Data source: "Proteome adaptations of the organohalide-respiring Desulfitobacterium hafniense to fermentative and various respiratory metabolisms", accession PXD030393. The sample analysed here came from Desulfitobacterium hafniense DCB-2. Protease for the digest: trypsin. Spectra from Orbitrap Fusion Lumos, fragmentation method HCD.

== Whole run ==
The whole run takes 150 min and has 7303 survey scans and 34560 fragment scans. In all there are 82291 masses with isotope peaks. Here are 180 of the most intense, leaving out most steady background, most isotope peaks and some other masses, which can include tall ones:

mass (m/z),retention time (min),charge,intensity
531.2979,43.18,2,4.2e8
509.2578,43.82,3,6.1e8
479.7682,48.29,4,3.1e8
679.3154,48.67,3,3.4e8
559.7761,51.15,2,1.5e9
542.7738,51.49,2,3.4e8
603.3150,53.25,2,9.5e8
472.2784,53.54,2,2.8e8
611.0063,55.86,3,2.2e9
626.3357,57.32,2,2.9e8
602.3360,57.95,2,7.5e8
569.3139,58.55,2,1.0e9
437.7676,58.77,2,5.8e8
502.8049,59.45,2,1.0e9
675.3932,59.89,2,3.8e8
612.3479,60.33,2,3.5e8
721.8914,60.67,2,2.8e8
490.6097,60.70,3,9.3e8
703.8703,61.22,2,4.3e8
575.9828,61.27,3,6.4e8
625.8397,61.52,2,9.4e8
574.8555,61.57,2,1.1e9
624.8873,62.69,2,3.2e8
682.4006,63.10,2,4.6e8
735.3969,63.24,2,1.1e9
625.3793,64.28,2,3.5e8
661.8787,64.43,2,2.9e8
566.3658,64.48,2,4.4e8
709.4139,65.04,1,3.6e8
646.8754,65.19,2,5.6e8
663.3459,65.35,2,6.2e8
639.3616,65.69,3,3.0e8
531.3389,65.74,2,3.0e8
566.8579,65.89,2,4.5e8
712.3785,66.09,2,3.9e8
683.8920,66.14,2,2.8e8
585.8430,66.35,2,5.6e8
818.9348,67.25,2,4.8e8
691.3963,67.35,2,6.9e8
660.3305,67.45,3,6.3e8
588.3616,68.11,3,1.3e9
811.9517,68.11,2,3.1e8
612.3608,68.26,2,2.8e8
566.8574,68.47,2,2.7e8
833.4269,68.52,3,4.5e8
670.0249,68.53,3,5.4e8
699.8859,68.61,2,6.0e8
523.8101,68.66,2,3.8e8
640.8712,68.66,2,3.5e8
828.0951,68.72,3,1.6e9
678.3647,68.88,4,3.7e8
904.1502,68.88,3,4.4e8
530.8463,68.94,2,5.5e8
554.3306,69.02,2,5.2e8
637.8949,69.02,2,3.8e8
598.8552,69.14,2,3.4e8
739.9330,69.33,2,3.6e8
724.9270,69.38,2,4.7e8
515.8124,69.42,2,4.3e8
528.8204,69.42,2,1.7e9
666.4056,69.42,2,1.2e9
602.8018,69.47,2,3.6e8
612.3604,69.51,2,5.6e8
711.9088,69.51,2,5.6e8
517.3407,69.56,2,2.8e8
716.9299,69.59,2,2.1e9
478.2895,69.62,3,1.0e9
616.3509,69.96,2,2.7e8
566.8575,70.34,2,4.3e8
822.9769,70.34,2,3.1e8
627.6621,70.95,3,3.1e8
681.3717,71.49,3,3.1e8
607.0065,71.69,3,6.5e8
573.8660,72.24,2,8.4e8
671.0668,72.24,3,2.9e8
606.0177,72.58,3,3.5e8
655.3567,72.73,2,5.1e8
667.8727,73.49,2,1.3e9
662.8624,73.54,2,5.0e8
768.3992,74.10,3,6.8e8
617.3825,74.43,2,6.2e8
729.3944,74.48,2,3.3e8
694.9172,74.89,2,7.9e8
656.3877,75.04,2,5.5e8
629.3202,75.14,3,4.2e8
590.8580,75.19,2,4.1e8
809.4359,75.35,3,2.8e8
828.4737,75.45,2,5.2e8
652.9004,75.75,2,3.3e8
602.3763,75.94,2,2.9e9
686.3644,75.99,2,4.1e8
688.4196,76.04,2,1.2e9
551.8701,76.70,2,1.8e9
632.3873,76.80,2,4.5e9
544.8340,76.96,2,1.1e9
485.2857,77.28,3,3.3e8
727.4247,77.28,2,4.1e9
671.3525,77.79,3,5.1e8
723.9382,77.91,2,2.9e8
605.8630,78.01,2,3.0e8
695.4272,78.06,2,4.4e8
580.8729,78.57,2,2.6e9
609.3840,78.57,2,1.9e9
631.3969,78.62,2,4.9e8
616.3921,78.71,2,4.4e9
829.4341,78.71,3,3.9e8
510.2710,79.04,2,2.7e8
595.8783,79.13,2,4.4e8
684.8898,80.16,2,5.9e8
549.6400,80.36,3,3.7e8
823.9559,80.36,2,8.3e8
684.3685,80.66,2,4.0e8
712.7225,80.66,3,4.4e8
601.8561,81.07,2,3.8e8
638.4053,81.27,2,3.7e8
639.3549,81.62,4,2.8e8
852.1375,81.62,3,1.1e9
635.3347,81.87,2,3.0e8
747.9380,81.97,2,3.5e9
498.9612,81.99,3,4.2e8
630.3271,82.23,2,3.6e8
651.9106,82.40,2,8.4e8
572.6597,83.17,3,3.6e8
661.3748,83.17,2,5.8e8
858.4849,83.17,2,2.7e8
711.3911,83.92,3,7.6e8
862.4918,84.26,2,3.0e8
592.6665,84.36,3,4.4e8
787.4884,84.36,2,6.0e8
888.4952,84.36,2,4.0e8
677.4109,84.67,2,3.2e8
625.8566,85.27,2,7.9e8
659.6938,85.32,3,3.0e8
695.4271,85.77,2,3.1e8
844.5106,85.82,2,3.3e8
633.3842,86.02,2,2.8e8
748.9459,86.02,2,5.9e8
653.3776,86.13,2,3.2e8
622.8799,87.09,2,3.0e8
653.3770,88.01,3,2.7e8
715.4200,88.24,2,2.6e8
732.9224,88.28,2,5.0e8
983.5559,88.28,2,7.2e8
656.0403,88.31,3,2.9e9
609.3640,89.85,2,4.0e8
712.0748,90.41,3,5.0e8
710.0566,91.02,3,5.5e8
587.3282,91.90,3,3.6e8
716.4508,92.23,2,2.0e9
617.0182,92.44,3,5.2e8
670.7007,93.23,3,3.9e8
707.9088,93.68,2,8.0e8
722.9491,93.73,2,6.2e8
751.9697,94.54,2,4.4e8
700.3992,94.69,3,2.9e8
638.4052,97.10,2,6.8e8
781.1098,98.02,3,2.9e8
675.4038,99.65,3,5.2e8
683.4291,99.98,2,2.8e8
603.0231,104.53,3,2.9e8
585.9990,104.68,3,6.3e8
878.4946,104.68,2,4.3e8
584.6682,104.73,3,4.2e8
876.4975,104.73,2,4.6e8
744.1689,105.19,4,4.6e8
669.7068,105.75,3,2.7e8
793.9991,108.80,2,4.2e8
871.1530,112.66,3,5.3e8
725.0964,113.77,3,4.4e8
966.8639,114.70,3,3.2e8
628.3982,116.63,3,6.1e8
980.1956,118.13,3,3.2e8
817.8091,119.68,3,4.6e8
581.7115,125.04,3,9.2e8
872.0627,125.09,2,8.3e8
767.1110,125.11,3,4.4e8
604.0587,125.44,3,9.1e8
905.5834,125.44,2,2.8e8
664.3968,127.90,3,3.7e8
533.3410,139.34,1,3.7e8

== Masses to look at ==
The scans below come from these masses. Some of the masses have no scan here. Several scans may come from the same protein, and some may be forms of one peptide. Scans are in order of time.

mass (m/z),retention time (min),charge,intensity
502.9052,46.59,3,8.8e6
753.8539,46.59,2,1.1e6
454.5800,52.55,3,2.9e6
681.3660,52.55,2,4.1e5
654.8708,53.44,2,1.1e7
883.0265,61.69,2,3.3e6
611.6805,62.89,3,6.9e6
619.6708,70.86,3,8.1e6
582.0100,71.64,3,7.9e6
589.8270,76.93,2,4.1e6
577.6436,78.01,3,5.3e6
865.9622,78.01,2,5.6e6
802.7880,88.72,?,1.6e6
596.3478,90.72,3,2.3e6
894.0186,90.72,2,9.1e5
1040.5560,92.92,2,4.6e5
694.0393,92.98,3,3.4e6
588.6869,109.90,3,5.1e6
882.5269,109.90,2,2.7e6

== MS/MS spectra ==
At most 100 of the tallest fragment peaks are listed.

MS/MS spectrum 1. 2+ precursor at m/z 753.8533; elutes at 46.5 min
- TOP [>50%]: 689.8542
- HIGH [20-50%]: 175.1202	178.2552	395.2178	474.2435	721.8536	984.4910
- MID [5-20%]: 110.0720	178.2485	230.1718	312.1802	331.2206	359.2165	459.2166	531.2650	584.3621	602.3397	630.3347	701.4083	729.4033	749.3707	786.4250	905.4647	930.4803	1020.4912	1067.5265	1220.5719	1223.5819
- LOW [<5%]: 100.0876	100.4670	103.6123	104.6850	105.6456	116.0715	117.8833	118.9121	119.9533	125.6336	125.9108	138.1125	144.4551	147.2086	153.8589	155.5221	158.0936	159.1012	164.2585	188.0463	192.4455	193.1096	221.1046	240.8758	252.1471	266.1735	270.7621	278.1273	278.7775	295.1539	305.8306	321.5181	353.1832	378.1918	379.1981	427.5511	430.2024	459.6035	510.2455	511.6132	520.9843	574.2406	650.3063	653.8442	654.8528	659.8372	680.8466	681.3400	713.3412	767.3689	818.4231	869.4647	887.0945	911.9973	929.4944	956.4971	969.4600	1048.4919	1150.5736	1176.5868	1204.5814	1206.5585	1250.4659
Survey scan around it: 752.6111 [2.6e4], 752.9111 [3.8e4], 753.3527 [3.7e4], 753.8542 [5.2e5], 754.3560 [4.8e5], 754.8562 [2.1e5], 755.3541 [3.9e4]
Proposed peptides:
1) [+229.1629]-EDGVVGM[+15.9949]DM[+15.9949]HR, 0.99
Source protein: 4Fe-4S ferredoxin iron-sulfur binding domain protein (Dhaf_0259, B8G0Q8)
Annotation:
175.12: y1
312.18: y2
459.22: y3
574.24: y4
359.22: b1
474.24: b2
531.27: b3
630.33: b4
729.40: b5
786.43: b6
1048.49: b8
158.09: y1-NH3
295.15: y2-NH3
395.22: y3-CH4SO
510.25: y4-CH4SO
969.46: y9-CH4SO
869.46: b7-CH4SO
984.49: b8-CH4SO
331.22: a1
602.34: a4
701.41: a5
1020.49: a8
721.85: precursor-CH4SO++
110.07: immonium H
230.17: intact tag

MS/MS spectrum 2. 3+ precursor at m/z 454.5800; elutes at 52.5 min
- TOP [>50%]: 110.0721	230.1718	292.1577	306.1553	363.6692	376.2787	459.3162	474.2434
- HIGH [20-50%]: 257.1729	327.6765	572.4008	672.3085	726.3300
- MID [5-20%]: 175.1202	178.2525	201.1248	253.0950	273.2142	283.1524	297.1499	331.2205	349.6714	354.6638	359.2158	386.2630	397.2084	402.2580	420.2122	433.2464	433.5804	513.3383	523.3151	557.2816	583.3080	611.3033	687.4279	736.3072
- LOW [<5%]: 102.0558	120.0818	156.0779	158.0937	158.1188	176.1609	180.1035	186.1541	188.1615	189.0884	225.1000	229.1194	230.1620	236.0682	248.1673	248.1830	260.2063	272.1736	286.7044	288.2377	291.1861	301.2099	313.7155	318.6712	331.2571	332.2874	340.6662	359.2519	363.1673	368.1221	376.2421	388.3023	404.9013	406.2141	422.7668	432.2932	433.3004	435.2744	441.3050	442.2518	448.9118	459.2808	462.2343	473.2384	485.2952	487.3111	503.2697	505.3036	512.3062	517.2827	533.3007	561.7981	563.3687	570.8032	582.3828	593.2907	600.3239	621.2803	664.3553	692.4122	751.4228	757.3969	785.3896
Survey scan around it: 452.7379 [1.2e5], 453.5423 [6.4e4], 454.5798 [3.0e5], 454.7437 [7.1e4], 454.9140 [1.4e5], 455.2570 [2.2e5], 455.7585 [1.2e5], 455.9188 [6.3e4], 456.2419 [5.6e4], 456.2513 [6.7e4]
Proposed peptides:
1) [+229.1629]-EDHDLM[+15.9949]K[+229.1629], 0.99
Source protein: Uncharacterized protein (Dhaf_2465, B8FU79)
Annotation:
376.28: y1
523.32: y2
751.42: y4
359.22: b1
474.24: b2
611.30: b3
306.16: b3++
726.33: b4
363.67: b4++
420.21: b5++
359.25: y1-NH3
459.32: y2-CH4SO
505.30: y2-H2O
572.40: y3-CH4SO
687.43: y4-CH4SO
593.29: b3-H2O
297.15: b3-H2O++
354.66: b4-H2O++
331.22: a1
583.31: a3
433.25: precursor-CH4SO+++
201.12: int. DL-CO
225.10: int. DH-CO
229.12: int. DL
253.10: int. DH
368.12: int. DHD
102.06: immonium E
110.07: immonium H
230.17: intact tag
433.58: precursor-CH4SO+++ isotope

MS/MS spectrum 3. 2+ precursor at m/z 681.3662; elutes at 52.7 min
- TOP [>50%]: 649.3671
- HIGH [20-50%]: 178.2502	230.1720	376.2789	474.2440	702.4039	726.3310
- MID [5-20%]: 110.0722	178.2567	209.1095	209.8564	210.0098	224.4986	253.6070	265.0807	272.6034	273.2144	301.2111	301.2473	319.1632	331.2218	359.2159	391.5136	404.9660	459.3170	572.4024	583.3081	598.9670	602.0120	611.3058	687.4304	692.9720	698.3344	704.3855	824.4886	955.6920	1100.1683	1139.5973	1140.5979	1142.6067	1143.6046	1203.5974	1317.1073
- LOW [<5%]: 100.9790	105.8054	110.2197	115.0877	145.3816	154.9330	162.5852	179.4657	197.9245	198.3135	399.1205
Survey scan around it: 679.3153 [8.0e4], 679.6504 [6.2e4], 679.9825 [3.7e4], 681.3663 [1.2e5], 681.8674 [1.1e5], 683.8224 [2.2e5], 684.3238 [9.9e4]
The same neutral mass as scan 2, in a different charge state and at about the same time. Recurring here: that scan's b1, b2, b3, b4 and y1.
Proposed peptides:
1) [+229.1629]-EDHDLM[+15.9949]K[+229.1629], 0.95
Source protein: Uncharacterized protein (Dhaf_2465, B8FU79)
Annotation:
376.28: y1
359.22: b1
474.24: b2
611.31: b3
726.33: b4
459.32: y2-CH4SO
572.40: y3-CH4SO
687.43: y4-CH4SO
824.49: y5-CH4SO
331.22: a1
583.31: a3
698.33: a4
649.37: precursor-CH4SO++
110.07: immonium H
230.17: intact tag

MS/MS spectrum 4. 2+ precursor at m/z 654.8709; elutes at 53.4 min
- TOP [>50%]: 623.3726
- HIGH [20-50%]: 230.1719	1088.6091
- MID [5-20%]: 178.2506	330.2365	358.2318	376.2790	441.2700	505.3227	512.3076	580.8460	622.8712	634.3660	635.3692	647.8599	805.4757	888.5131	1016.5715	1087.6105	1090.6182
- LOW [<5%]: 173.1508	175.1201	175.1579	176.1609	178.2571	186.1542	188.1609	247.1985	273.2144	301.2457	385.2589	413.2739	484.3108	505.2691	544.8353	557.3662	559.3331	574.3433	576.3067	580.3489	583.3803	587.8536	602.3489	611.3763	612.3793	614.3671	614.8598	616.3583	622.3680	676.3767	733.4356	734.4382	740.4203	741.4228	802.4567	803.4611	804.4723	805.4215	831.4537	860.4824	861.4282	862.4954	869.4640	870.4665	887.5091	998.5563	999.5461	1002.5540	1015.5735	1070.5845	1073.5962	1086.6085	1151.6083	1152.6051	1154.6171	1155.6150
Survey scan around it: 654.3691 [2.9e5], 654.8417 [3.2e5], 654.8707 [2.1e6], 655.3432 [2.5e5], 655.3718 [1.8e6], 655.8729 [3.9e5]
Proposed peptides:
1) [+229.1629]-QM[+15.9949]AVEEK[+229.1629], 0.85
2) anything else, 0.15
Source protein: Peptide chain release factor 2 (prfB, B8FYY9)
Annotation:
376.28: y1
505.32: y2
634.37: y3
733.44: y4
804.47: y5
358.23: b1
505.27: b2
576.31: b3
616.36: y3-H2O
887.51: y6-CH4SO
441.27: b2-CH4SO
512.31: b3-CH4SO
611.38: b4-CH4SO
740.42: b5-CH4SO
869.46: b6-CH4SO
330.24: a1
622.87: precursor-CH4SO++
230.17: intact tag

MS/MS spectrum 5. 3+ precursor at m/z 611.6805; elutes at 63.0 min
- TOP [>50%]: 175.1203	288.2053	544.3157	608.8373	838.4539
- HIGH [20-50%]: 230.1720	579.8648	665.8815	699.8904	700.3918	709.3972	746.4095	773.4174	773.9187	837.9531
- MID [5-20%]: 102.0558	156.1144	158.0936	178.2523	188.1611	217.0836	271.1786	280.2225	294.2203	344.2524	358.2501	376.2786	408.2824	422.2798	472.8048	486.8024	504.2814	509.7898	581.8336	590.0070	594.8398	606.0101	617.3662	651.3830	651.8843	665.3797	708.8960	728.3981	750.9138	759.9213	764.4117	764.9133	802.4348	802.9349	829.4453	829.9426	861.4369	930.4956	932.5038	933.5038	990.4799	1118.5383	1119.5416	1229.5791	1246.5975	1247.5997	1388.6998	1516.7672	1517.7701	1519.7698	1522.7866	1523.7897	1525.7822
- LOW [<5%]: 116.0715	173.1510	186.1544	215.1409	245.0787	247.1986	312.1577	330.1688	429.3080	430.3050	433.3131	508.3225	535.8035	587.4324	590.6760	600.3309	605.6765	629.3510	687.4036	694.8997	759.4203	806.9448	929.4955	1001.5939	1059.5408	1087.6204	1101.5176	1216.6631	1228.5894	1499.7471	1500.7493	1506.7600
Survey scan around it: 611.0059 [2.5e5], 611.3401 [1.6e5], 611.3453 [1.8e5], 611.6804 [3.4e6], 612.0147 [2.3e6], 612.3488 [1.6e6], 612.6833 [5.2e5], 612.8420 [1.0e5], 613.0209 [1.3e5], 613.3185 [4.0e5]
Proposed peptides:
1) [+229.1629]-K[+229.1629]QQEDEISEIR, 0.99
Source protein: Peptide chain release factor 2 (prfB, B8FYY9)
Annotation:
175.12: y1
288.21: y2
504.28: y4
617.37: y5
746.41: y6
861.44: y7
990.48: y8
1118.54: y9
1246.60: y10
587.43: b1
294.22: b1++
358.25: b2++
422.28: b3++
486.80: b4++
1087.62: b5
544.32: b5++
1216.66: b6
608.84: b6++
665.38: b7++
708.90: b8++
773.42: b9++
158.09: y1-NH3
271.18: y2-NH3
728.40: y6-H2O
1101.52: y9-NH3
1228.59: y10-H2O
1229.58: y10-NH3
535.80: b5-NH3++
699.89: b8-H2O++
764.41: b9-H2O++
605.68: precursor-H2O+++
606.01: precursor-NH3+++
217.08: int. SE
245.08: int. ED
312.16: int. EIS-H2O
330.17: int. EIS
102.06: immonium E
230.17: intact tag
665.88: b7++ isotope
700.39: b8-H2O++ isotope
709.40: b8++ isotope
773.92: b9++ isotope
1119.54: y9 isotope
1247.60: y10 isotope

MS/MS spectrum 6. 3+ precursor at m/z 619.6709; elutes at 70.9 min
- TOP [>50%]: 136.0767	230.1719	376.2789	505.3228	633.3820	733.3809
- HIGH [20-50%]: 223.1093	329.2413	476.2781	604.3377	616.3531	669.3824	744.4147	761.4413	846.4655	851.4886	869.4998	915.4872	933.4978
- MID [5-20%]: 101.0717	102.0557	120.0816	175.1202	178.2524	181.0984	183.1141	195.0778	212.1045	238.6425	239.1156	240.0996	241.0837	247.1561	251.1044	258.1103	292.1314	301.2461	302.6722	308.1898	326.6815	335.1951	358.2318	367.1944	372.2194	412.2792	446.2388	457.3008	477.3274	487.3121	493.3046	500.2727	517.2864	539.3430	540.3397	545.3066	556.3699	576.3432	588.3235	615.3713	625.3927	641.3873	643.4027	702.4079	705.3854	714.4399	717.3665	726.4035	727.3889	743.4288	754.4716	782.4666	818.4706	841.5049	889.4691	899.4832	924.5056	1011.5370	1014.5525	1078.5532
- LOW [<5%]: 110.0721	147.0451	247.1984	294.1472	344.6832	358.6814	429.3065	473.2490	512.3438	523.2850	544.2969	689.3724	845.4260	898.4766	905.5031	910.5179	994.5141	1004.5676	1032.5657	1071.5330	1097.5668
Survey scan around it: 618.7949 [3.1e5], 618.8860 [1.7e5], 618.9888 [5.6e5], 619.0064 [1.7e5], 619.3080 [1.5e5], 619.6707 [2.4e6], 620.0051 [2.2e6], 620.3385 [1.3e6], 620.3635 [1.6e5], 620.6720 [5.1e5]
Proposed peptides:
1) [+229.1629]-VM[+15.9949]QELSYQQEK[+229.1629], 0.99
Source protein: Peptide chain release factor 2 (prfB, B8FYY9)
Annotation:
376.28: y1
505.32: y2
633.38: y3
761.44: y4
924.51: y5
1011.54: y6
329.24: b1
476.28: b2
604.34: b3
733.38: b4
846.47: b5
933.50: b6
487.31: y2-H2O
615.37: y3-H2O
616.35: y3-NH3
308.19: y3-H2O++
743.43: y4-H2O
744.41: y4-NH3
372.22: y4-H2O++
994.51: y6-NH3
412.28: b2-CH4SO
540.34: b3-CH4SO
669.38: b4-CH4SO
782.47: b5-CH4SO
869.50: b6-CH4SO
915.49: b6-H2O
1032.57: b7-CH4SO
1078.55: b7-H2O
301.25: a1
576.34: a3
705.39: a4
818.47: a5
905.50: a6
223.11: int. SY-CO
240.10: int. QE-H2O
251.10: int. SY
258.11: int. QE
292.13: int. YQ
101.07: immonium Q
102.06: immonium E
136.08: immonium Y
230.17: intact tag

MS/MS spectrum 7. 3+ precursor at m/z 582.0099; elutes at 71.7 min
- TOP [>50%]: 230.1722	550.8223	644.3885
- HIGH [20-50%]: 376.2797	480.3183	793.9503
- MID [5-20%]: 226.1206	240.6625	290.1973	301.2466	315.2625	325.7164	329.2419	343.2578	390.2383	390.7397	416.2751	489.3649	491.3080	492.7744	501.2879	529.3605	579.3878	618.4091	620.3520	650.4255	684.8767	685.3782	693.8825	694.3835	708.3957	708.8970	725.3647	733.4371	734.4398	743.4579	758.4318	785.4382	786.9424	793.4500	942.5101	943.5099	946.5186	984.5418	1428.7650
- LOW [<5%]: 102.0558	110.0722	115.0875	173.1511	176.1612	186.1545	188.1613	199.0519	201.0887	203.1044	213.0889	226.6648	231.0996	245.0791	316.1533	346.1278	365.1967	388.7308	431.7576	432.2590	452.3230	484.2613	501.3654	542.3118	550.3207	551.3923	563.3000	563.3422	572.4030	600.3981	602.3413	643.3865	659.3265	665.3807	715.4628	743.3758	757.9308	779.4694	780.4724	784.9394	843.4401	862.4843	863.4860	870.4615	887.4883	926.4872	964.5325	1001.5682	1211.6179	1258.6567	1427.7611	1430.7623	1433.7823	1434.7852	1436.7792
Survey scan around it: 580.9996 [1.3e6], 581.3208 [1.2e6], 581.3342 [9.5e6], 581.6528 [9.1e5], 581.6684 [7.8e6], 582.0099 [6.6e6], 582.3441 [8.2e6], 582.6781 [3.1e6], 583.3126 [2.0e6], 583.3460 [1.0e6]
Proposed peptides:
1) [+229.1629]-VSLDVPQREDK[+229.1629], 0.99
Source protein: Peptide chain release factor 2 (prfB, B8FYY9)
Annotation:
376.28: y1
491.31: y2
620.35: y3
388.73: y4++
1001.57: y6
501.29: y6++
550.82: y7++
708.40: y10++
329.24: b1
416.28: b2
529.36: b3
644.39: b4
743.46: b5
684.88: b10++
602.34: y3-H2O
887.49: y5-NH3
984.54: y6-NH3
492.77: y6-NH3++
542.31: y7-NH3++
301.25: a1
501.37: a3
715.46: a5
226.12: int. PQ
245.08: int. ED
316.15: int. SLD
102.06: immonium E
230.17: intact tag
685.38: b10++ isotope
708.90: y10++ isotope

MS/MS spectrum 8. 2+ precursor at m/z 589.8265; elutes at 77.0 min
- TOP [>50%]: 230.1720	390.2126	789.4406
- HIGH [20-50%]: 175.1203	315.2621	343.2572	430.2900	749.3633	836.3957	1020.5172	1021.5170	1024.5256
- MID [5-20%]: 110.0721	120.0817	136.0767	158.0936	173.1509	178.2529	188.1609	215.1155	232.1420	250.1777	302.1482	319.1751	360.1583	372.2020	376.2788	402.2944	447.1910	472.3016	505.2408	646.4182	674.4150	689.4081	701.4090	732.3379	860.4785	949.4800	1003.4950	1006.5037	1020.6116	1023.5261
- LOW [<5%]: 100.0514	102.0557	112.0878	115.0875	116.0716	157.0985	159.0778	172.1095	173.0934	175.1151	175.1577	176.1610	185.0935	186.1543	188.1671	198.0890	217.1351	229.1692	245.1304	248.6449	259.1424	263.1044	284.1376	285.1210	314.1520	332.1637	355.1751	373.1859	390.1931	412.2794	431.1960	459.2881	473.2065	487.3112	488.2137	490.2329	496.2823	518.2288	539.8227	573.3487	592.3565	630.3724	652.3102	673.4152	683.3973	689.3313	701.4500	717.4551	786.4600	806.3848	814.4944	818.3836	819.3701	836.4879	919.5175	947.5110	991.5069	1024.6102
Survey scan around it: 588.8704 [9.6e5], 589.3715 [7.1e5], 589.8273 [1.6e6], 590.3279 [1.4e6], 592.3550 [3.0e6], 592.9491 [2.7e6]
Proposed peptides:
1) [+229.1629]-ISPFDASGR, 0.99
Source protein: Peptide chain release factor 2 (prfB, B8FYY9)
Annotation:
175.12: y1
232.14: y2
319.18: y3
390.21: y4
505.24: y5
652.31: y6
749.36: y7
836.40: y8
343.26: b1
430.29: b2
674.42: b4
789.44: b5
860.48: b6
947.51: b7
158.09: y1-NH3
215.12: y2-NH3
302.15: y3-NH3
372.20: y4-H2O
373.19: y4-NH3
488.21: y5-NH3
732.34: y7-NH3
818.38: y8-H2O
819.37: y8-NH3
412.28: b2-H2O
315.26: a1
402.29: a2
646.42: a4
919.52: a7
157.10: int. SP-CO
159.08: int. AS
185.09: int. SP
217.14: int. PF-CO
245.13: int. PF
263.10: int. FD
314.15: int. SPF-H2O
332.16: int. SPF
360.16: int. PFD
431.20: int. PFDA
447.19: int. SPFD
518.23: int. PFDAS
112.09: immonium R-NH3
120.08: immonium F
230.17: intact tag

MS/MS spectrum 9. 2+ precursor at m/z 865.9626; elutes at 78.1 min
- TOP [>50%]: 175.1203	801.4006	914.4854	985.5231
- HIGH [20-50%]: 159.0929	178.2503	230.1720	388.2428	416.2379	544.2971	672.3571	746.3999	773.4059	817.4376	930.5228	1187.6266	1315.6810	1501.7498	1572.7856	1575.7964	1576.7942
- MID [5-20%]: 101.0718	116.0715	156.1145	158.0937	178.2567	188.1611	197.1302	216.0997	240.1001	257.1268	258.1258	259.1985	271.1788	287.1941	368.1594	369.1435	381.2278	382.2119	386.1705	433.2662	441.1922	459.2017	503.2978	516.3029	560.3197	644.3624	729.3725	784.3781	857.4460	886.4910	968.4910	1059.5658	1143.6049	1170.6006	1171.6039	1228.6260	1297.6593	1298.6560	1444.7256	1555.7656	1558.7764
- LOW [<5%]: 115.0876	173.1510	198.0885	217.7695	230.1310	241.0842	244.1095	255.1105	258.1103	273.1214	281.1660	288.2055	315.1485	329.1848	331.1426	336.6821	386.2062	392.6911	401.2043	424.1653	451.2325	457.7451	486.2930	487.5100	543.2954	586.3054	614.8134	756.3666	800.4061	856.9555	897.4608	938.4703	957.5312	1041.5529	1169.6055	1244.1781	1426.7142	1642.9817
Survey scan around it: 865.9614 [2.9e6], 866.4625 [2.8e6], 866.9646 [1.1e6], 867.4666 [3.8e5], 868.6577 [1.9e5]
Proposed peptides:
1) [+229.1629]-GEQQEIAWGSQIR, 0.99
Source protein: Peptide chain release factor 2 (prfB, B8FYY9)
Annotation:
175.12: y1
288.21: y2
503.30: y4
560.32: y5
746.40: y6
817.44: y7
930.52: y8
1059.57: y9
1187.63: y10
1315.68: y11
1444.73: y12
287.19: b1
416.24: b2
544.30: b3
672.36: b4
801.40: b5
914.49: b6
985.52: b7
1171.60: b8
1228.63: b9
158.09: y1-NH3
271.18: y2-NH3
543.30: y5-NH3
729.37: y6-NH3
800.41: y7-NH3
1041.55: y9-H2O
1169.61: y10-H2O
1170.60: y10-NH3
1298.66: y11-NH3
1426.71: y12-H2O
784.38: b5-NH3
897.46: b6-NH3
968.49: b7-NH3
1297.66: b10-H2O
259.20: a1
388.24: a2
516.30: a3
644.36: a4
773.41: a5
886.49: a6
957.53: a7
1143.60: a8
856.96: precursor-H2O++
857.45: precursor-NH3++
198.09: int. SQ-H2O
216.10: int. SQ
230.13: int. AW-CO
240.10: int. EQ-H2O
244.11: int. WG
255.11: int. GSQ-H2O
257.13: int. QQ
258.11: int. EQ
258.13: int. AW
273.12: int. GSQ
315.15: int. AWG
329.18: int. SQI
331.14: int. WGS
368.16: int. EQQ-H2O
386.17: int. EQQ
386.21: int. GSQI
459.20: int. WGSQ
101.07: immonium Q
159.09: immonium W
230.17: intact tag

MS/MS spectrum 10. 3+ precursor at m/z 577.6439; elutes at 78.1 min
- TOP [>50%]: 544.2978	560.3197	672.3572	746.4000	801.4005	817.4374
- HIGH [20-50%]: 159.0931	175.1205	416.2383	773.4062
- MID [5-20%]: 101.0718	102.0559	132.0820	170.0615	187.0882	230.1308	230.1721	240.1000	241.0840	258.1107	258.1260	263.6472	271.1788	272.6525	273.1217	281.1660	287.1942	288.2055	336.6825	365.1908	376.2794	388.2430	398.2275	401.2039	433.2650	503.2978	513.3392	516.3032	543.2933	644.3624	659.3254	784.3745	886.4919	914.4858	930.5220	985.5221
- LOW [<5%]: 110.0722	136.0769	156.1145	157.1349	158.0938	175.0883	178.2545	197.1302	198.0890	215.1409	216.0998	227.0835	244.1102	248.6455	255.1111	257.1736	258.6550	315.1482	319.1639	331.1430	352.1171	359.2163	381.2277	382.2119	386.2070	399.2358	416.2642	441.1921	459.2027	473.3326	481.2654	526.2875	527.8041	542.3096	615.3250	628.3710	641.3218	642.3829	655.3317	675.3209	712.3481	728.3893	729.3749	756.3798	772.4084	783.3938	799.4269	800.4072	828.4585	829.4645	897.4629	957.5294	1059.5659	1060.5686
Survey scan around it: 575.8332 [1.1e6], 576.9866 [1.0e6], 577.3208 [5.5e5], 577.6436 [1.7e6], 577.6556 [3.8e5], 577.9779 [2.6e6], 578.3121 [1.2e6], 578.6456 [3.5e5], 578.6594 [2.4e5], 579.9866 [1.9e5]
The same neutral mass as scan 9, in a different charge state and at about the same time. Shared peaks include scan 9's y1, y2, y4, y5, y6, y7, y8 and y9.
Proposed peptides:
1) [+229.1629]-GEQQEIAWGSQIR, 0.99
Source protein: Peptide chain release factor 2 (prfB, B8FYY9)
Annotation:
175.12: y1
288.21: y2
416.26: y3
503.30: y4
560.32: y5
746.40: y6
817.44: y7
930.52: y8
1059.57: y9
287.19: b1
416.24: b2
544.30: b3
672.36: b4
801.40: b5
914.49: b6
985.52: b7
158.09: y1-NH3
271.18: y2-NH3
399.24: y3-NH3
542.31: y5-H2O
543.29: y5-NH3
728.39: y6-H2O
729.37: y6-NH3
365.19: y6-NH3++
799.43: y7-H2O
800.41: y7-NH3
398.23: b2-H2O
526.29: b3-H2O
655.33: b4-NH3
783.39: b5-H2O
784.37: b5-NH3
897.46: b6-NH3
388.24: a2
516.30: a3
644.36: a4
773.41: a5
886.49: a6
957.53: a7
198.09: int. SQ-H2O
216.10: int. SQ
230.13: int. AW-CO
240.10: int. EQ-H2O
244.11: int. WG
255.11: int. GSQ-H2O
258.11: int. EQ
258.13: int. AW
273.12: int. GSQ
315.15: int. AWG
331.14: int. WGS
386.21: int. GSQI
459.20: int. WGSQ
101.07: immonium Q
102.06: immonium E
159.09: immonium W
230.17: intact tag
1060.57: y9 isotope

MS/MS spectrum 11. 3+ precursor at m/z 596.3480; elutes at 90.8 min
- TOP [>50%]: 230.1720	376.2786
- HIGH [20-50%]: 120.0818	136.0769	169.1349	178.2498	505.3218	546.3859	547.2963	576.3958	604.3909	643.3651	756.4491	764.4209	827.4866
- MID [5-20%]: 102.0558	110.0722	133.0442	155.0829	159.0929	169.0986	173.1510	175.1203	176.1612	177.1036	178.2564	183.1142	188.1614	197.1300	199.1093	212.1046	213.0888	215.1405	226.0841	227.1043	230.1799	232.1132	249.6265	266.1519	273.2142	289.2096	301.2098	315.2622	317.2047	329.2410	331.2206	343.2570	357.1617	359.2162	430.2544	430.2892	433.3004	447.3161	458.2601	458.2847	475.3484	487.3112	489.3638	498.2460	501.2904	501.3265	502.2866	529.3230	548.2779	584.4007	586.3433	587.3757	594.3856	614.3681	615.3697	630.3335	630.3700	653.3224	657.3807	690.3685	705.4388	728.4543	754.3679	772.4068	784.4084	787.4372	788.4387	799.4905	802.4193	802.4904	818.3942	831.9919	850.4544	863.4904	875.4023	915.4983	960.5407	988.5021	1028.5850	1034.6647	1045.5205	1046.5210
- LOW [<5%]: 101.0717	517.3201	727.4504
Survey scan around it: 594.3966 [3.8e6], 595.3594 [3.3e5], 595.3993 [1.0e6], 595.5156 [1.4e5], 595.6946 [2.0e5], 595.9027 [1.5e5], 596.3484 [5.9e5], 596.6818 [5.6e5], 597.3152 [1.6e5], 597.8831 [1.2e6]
Proposed peptides:
1) [+229.1629]-LDQGLAPVC[+57.0215]VEK[+229.1629], 0.99
Source protein: 4Fe-4S ferredoxin iron-sulfur binding domain protein (Dhaf_0259, B8G0Q8)
Annotation:
376.28: y1
505.32: y2
604.39: y3
764.42: y4
863.49: y5
960.54: y6
343.26: b1
458.28: b2
586.34: b3
643.37: b4
756.45: b5
827.49: b6
487.31: y2-H2O
315.26: a1
430.29: a2
615.37: a4
728.45: a5
799.49: a6
357.16: int. PVC[+57.0215]
101.07: immonium Q
102.06: immonium E
133.04: immonium C(cam)
230.17: intact tag

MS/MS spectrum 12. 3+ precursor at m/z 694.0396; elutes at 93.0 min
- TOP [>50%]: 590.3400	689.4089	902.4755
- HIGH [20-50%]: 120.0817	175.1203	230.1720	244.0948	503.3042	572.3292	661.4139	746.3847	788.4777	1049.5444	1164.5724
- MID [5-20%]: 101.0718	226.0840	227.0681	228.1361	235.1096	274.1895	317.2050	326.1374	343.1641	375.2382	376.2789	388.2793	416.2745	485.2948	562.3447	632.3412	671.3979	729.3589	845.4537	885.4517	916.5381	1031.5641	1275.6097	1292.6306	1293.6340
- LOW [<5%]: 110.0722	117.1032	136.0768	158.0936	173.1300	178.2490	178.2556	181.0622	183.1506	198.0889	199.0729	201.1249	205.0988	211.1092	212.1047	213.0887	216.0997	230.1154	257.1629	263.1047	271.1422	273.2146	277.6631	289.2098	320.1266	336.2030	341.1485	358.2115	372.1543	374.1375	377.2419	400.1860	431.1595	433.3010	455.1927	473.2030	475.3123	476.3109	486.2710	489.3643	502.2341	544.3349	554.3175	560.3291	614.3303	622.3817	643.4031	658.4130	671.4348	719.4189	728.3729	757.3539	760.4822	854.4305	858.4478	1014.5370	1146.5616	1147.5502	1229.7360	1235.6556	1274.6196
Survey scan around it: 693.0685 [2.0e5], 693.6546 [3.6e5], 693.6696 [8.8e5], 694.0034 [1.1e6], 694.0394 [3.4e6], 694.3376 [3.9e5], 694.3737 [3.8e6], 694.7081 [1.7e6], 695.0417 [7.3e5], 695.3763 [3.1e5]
Proposed peptides:
1) [+229.1629]-SVSSVVQDFGVNEQTVR, 0.99
Source protein: Transposase IS3/IS911 family protein (Dhaf_0953, B8FYC8)
Annotation:
175.12: y1
274.19: y2
375.24: y3
632.34: y5
746.38: y6
845.45: y7
902.48: y8
1049.54: y9
1164.57: y10
1292.63: y11
317.21: b1
416.27: b2
503.30: b3
590.34: b4
689.41: b5
788.48: b6
916.54: b7
1031.56: b8
1235.66: b10
158.09: y1-NH3
257.16: y2-NH3
358.21: y3-NH3
486.27: y4-NH3
614.33: y5-H2O
728.37: y6-H2O
729.36: y6-NH3
885.45: y8-NH3
1146.56: y10-H2O
1147.55: y10-NH3
1274.62: y11-H2O
1275.61: y11-NH3
485.29: b3-H2O
572.33: b4-H2O
671.40: b5-H2O
1014.54: b8-NH3
289.21: a1
388.28: a2
475.31: a3
562.34: a4
661.41: a5
760.48: a6
173.13: int. TV-CO
201.12: int. TV
205.10: int. FG
212.10: int. QT-H2O
216.10: int. QD-CO
228.14: int. VQ
230.12: int. QT
235.11: int. DF-CO
244.09: int. QD
263.10: int. DF
271.14: int. GVN
320.13: int. DFG
343.16: int. VQD
372.15: int. NEQ
400.19: int. GVNE
473.20: int. NEQT
101.07: immonium Q
120.08: immonium F
230.17: intact tag
1293.63: y11 isotope

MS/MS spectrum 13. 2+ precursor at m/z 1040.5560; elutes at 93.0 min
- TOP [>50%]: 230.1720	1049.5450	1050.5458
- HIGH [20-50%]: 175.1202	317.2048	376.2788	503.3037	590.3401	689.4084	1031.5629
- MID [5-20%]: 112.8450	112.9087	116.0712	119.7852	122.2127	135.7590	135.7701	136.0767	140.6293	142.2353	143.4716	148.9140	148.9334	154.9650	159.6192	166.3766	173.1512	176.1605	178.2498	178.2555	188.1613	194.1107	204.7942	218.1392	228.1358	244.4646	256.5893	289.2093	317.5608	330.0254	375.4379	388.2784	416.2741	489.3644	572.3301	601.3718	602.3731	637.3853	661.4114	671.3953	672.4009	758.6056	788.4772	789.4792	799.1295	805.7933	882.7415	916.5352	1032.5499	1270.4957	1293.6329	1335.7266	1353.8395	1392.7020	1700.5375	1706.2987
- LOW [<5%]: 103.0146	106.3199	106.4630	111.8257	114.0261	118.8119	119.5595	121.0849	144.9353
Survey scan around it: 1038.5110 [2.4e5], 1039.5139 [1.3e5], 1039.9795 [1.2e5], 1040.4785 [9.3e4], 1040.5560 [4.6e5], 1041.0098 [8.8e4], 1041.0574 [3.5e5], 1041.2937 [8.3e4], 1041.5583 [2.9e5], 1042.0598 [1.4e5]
The same neutral mass as scan 12, in a different charge state and at about the same time. Shared peaks include that scan's b3, b4, b5, b6, b7, b8, y1 and y9.
Proposed peptides:
1) [+229.1629]-SVSSVVQDFGVNEQTVR, 0.99
Source protein: Transposase IS3/IS911 family protein (Dhaf_0953, B8FYC8)
Annotation:
175.12: y1
1049.55: y9
317.20: b1
416.27: b2
503.30: b3
590.34: b4
689.41: b5
788.48: b6
916.54: b7
1031.56: b8
572.33: b4-H2O
671.40: b5-H2O
289.21: a1
388.28: a2
661.41: a5
230.17: intact tag
1050.55: y9 isotope

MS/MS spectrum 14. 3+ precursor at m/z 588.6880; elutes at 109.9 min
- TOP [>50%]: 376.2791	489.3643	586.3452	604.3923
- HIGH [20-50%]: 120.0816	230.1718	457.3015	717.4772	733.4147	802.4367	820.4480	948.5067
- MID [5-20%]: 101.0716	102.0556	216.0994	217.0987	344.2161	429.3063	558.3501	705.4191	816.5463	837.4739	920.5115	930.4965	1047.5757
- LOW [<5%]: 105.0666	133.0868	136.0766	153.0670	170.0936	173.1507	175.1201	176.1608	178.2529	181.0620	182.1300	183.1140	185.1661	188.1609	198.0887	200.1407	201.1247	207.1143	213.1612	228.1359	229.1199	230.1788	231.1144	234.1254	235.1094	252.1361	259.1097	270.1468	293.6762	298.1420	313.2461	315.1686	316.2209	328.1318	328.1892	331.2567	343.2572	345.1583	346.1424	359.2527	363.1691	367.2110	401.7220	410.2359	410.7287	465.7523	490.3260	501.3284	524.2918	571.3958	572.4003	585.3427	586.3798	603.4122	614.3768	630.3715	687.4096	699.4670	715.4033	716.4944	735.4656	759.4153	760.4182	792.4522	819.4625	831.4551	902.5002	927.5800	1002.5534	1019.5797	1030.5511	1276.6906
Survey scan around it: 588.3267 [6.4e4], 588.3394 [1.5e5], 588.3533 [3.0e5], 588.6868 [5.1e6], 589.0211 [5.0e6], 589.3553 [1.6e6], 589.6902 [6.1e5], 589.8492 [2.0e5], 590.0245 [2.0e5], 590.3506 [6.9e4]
Proposed peptides:
1) [+229.1629]-NIEFSQVLDLK[+229.1629], 0.99
Source protein: Cupin 2 conserved barrel domain protein (Dhaf_1128, B8FZW4)
Annotation:
376.28: y1
489.36: y2
604.39: y3
717.48: y4
816.55: y5
344.22: b1
457.30: b2
586.35: b3
733.41: b4
820.45: b5
948.51: b6
1047.58: b7
359.25: y1-NH3
586.38: y3-H2O
699.47: y4-H2O
927.58: y6-NH3
715.40: b4-H2O
802.44: b5-H2O
930.50: b6-H2O
1030.55: b7-NH3
316.22: a1
429.31: a2
558.35: a3
705.42: a4
792.45: a5
920.51: a6
1019.58: a7
185.17: int. VL-CO
198.09: int. SQ-H2O
200.14: int. QV-CO
201.12: int. LD-CO
207.11: int. FS-CO
213.16: int. VL
216.10: int. SQ
217.10: int. FS-H2O
228.14: int. QV
229.12: int. LD
235.11: int. FS
315.17: int. SQV
328.19: int. VLD
345.16: int. FSQ-H2O
363.17: int. FSQ
101.07: immonium Q
102.06: immonium E
120.08: immonium F
230.17: intact tag

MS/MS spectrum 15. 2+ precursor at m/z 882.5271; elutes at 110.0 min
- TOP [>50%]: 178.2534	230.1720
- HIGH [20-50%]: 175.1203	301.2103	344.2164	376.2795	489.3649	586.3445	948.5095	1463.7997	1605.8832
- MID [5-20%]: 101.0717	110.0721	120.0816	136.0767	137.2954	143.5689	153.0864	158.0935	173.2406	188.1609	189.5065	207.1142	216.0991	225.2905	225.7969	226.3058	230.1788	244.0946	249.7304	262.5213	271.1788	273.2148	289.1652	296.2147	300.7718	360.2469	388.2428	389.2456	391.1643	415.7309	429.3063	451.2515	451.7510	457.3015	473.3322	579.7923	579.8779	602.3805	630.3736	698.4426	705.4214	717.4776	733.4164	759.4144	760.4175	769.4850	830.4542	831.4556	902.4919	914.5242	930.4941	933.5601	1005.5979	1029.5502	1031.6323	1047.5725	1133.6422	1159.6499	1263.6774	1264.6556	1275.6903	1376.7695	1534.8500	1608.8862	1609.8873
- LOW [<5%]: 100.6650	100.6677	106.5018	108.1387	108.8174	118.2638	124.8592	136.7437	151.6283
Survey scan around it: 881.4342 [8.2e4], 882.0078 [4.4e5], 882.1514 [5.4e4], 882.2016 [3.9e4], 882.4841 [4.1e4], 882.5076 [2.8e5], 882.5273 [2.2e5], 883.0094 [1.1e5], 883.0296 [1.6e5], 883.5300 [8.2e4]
The same neutral mass as scan 14, at another charge and at about the same time. Shared peaks include scan 14's b2, b3, b4, b6, b7, y1, y2 and y4.
Proposed peptides:
1) [+229.1629]-NIEFSQVLDLK[+229.1629], 0.99
Source protein: Cupin 2 conserved barrel domain protein (Dhaf_1128, B8FZW4)
Annotation:
376.28: y1
489.36: y2
717.48: y4
1031.63: y7
344.22: b1
457.30: b2
586.34: b3
733.42: b4
948.51: b6
1047.57: b7
1275.69: b9
930.49: b6-H2O
429.31: a2
705.42: a4
101.07: immonium Q
120.08: immonium F
230.17: intact tag

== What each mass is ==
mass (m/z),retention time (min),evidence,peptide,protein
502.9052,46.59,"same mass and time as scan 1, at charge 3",[+229.1629]-EDGVVGM[+15.9949]DM[+15.9949]HR,4Fe-4S ferredoxin iron-sulfur binding domain protein (B8G0Q8)
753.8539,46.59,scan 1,[+229.1629]-EDGVVGM[+15.9949]DM[+15.9949]HR,4Fe-4S ferredoxin iron-sulfur binding domain protein (B8G0Q8)
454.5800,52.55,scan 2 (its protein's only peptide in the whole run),[+229.1629]-EDHDLM[+15.9949]K[+229.1629],Uncharacterized protein (B8FU79) (rests on one peptide)
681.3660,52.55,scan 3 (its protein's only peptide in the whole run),[+229.1629]-EDHDLM[+15.9949]K[+229.1629],Uncharacterized protein (B8FU79) (rests on one peptide)
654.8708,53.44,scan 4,[+229.1629]-QM[+15.9949]AVEEK[+229.1629],prfB
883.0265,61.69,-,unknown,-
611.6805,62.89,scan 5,[+229.1629]-K[+229.1629]QQEDEISEIR,prfB
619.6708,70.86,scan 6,[+229.1629]-VM[+15.9949]QELSYQQEK[+229.1629],prfB
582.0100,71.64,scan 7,[+229.1629]-VSLDVPQREDK[+229.1629],prfB
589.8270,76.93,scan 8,[+229.1629]-ISPFDASGR,prfB
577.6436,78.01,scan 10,[+229.1629]-GEQQEIAWGSQIR,prfB
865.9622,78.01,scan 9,[+229.1629]-GEQQEIAWGSQIR,prfB
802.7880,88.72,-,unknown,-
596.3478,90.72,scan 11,[+229.1629]-LDQGLAPVC[+57.0215]VEK[+229.1629],4Fe-4S ferredoxin iron-sulfur binding domain protein (B8G0Q8)
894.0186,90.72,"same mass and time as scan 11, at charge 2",[+229.1629]-LDQGLAPVC[+57.0215]VEK[+229.1629],4Fe-4S ferredoxin iron-sulfur binding domain protein (B8G0Q8)
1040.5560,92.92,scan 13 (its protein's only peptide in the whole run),[+229.1629]-SVSSVVQDFGVNEQTVR,Transposase IS3/IS911 family protein (B8FYC8) (rests on one peptide)
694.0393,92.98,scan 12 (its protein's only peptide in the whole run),[+229.1629]-SVSSVVQDFGVNEQTVR,Transposase IS3/IS911 family protein (B8FYC8) (rests on one peptide)
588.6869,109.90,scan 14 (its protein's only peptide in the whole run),[+229.1629]-NIEFSQVLDLK[+229.1629],Cupin 2 conserved barrel domain protein (B8FZW4) (rests on one peptide)
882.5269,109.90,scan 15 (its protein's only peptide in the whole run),[+229.1629]-NIEFSQVLDLK[+229.1629],Cupin 2 conserved barrel domain protein (B8FZW4) (rests on one peptide)

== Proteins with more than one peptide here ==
- Scans 1 and 11: 2 peptides of 4Fe-4S ferredoxin iron-sulfur binding domain protein (Dhaf_0259, B8G0Q8). These scans cover residues 142-152 and 204-215 of its 264 residues.
- Scans 4, 5, 6, 7, 8, 9 and 10: 6 peptides of Peptide chain release factor 2 (prfB, B8FYY9). These scans cover residues 21-31, 54-64, 83-89, 202-210 and 300-323 of its 368 residues.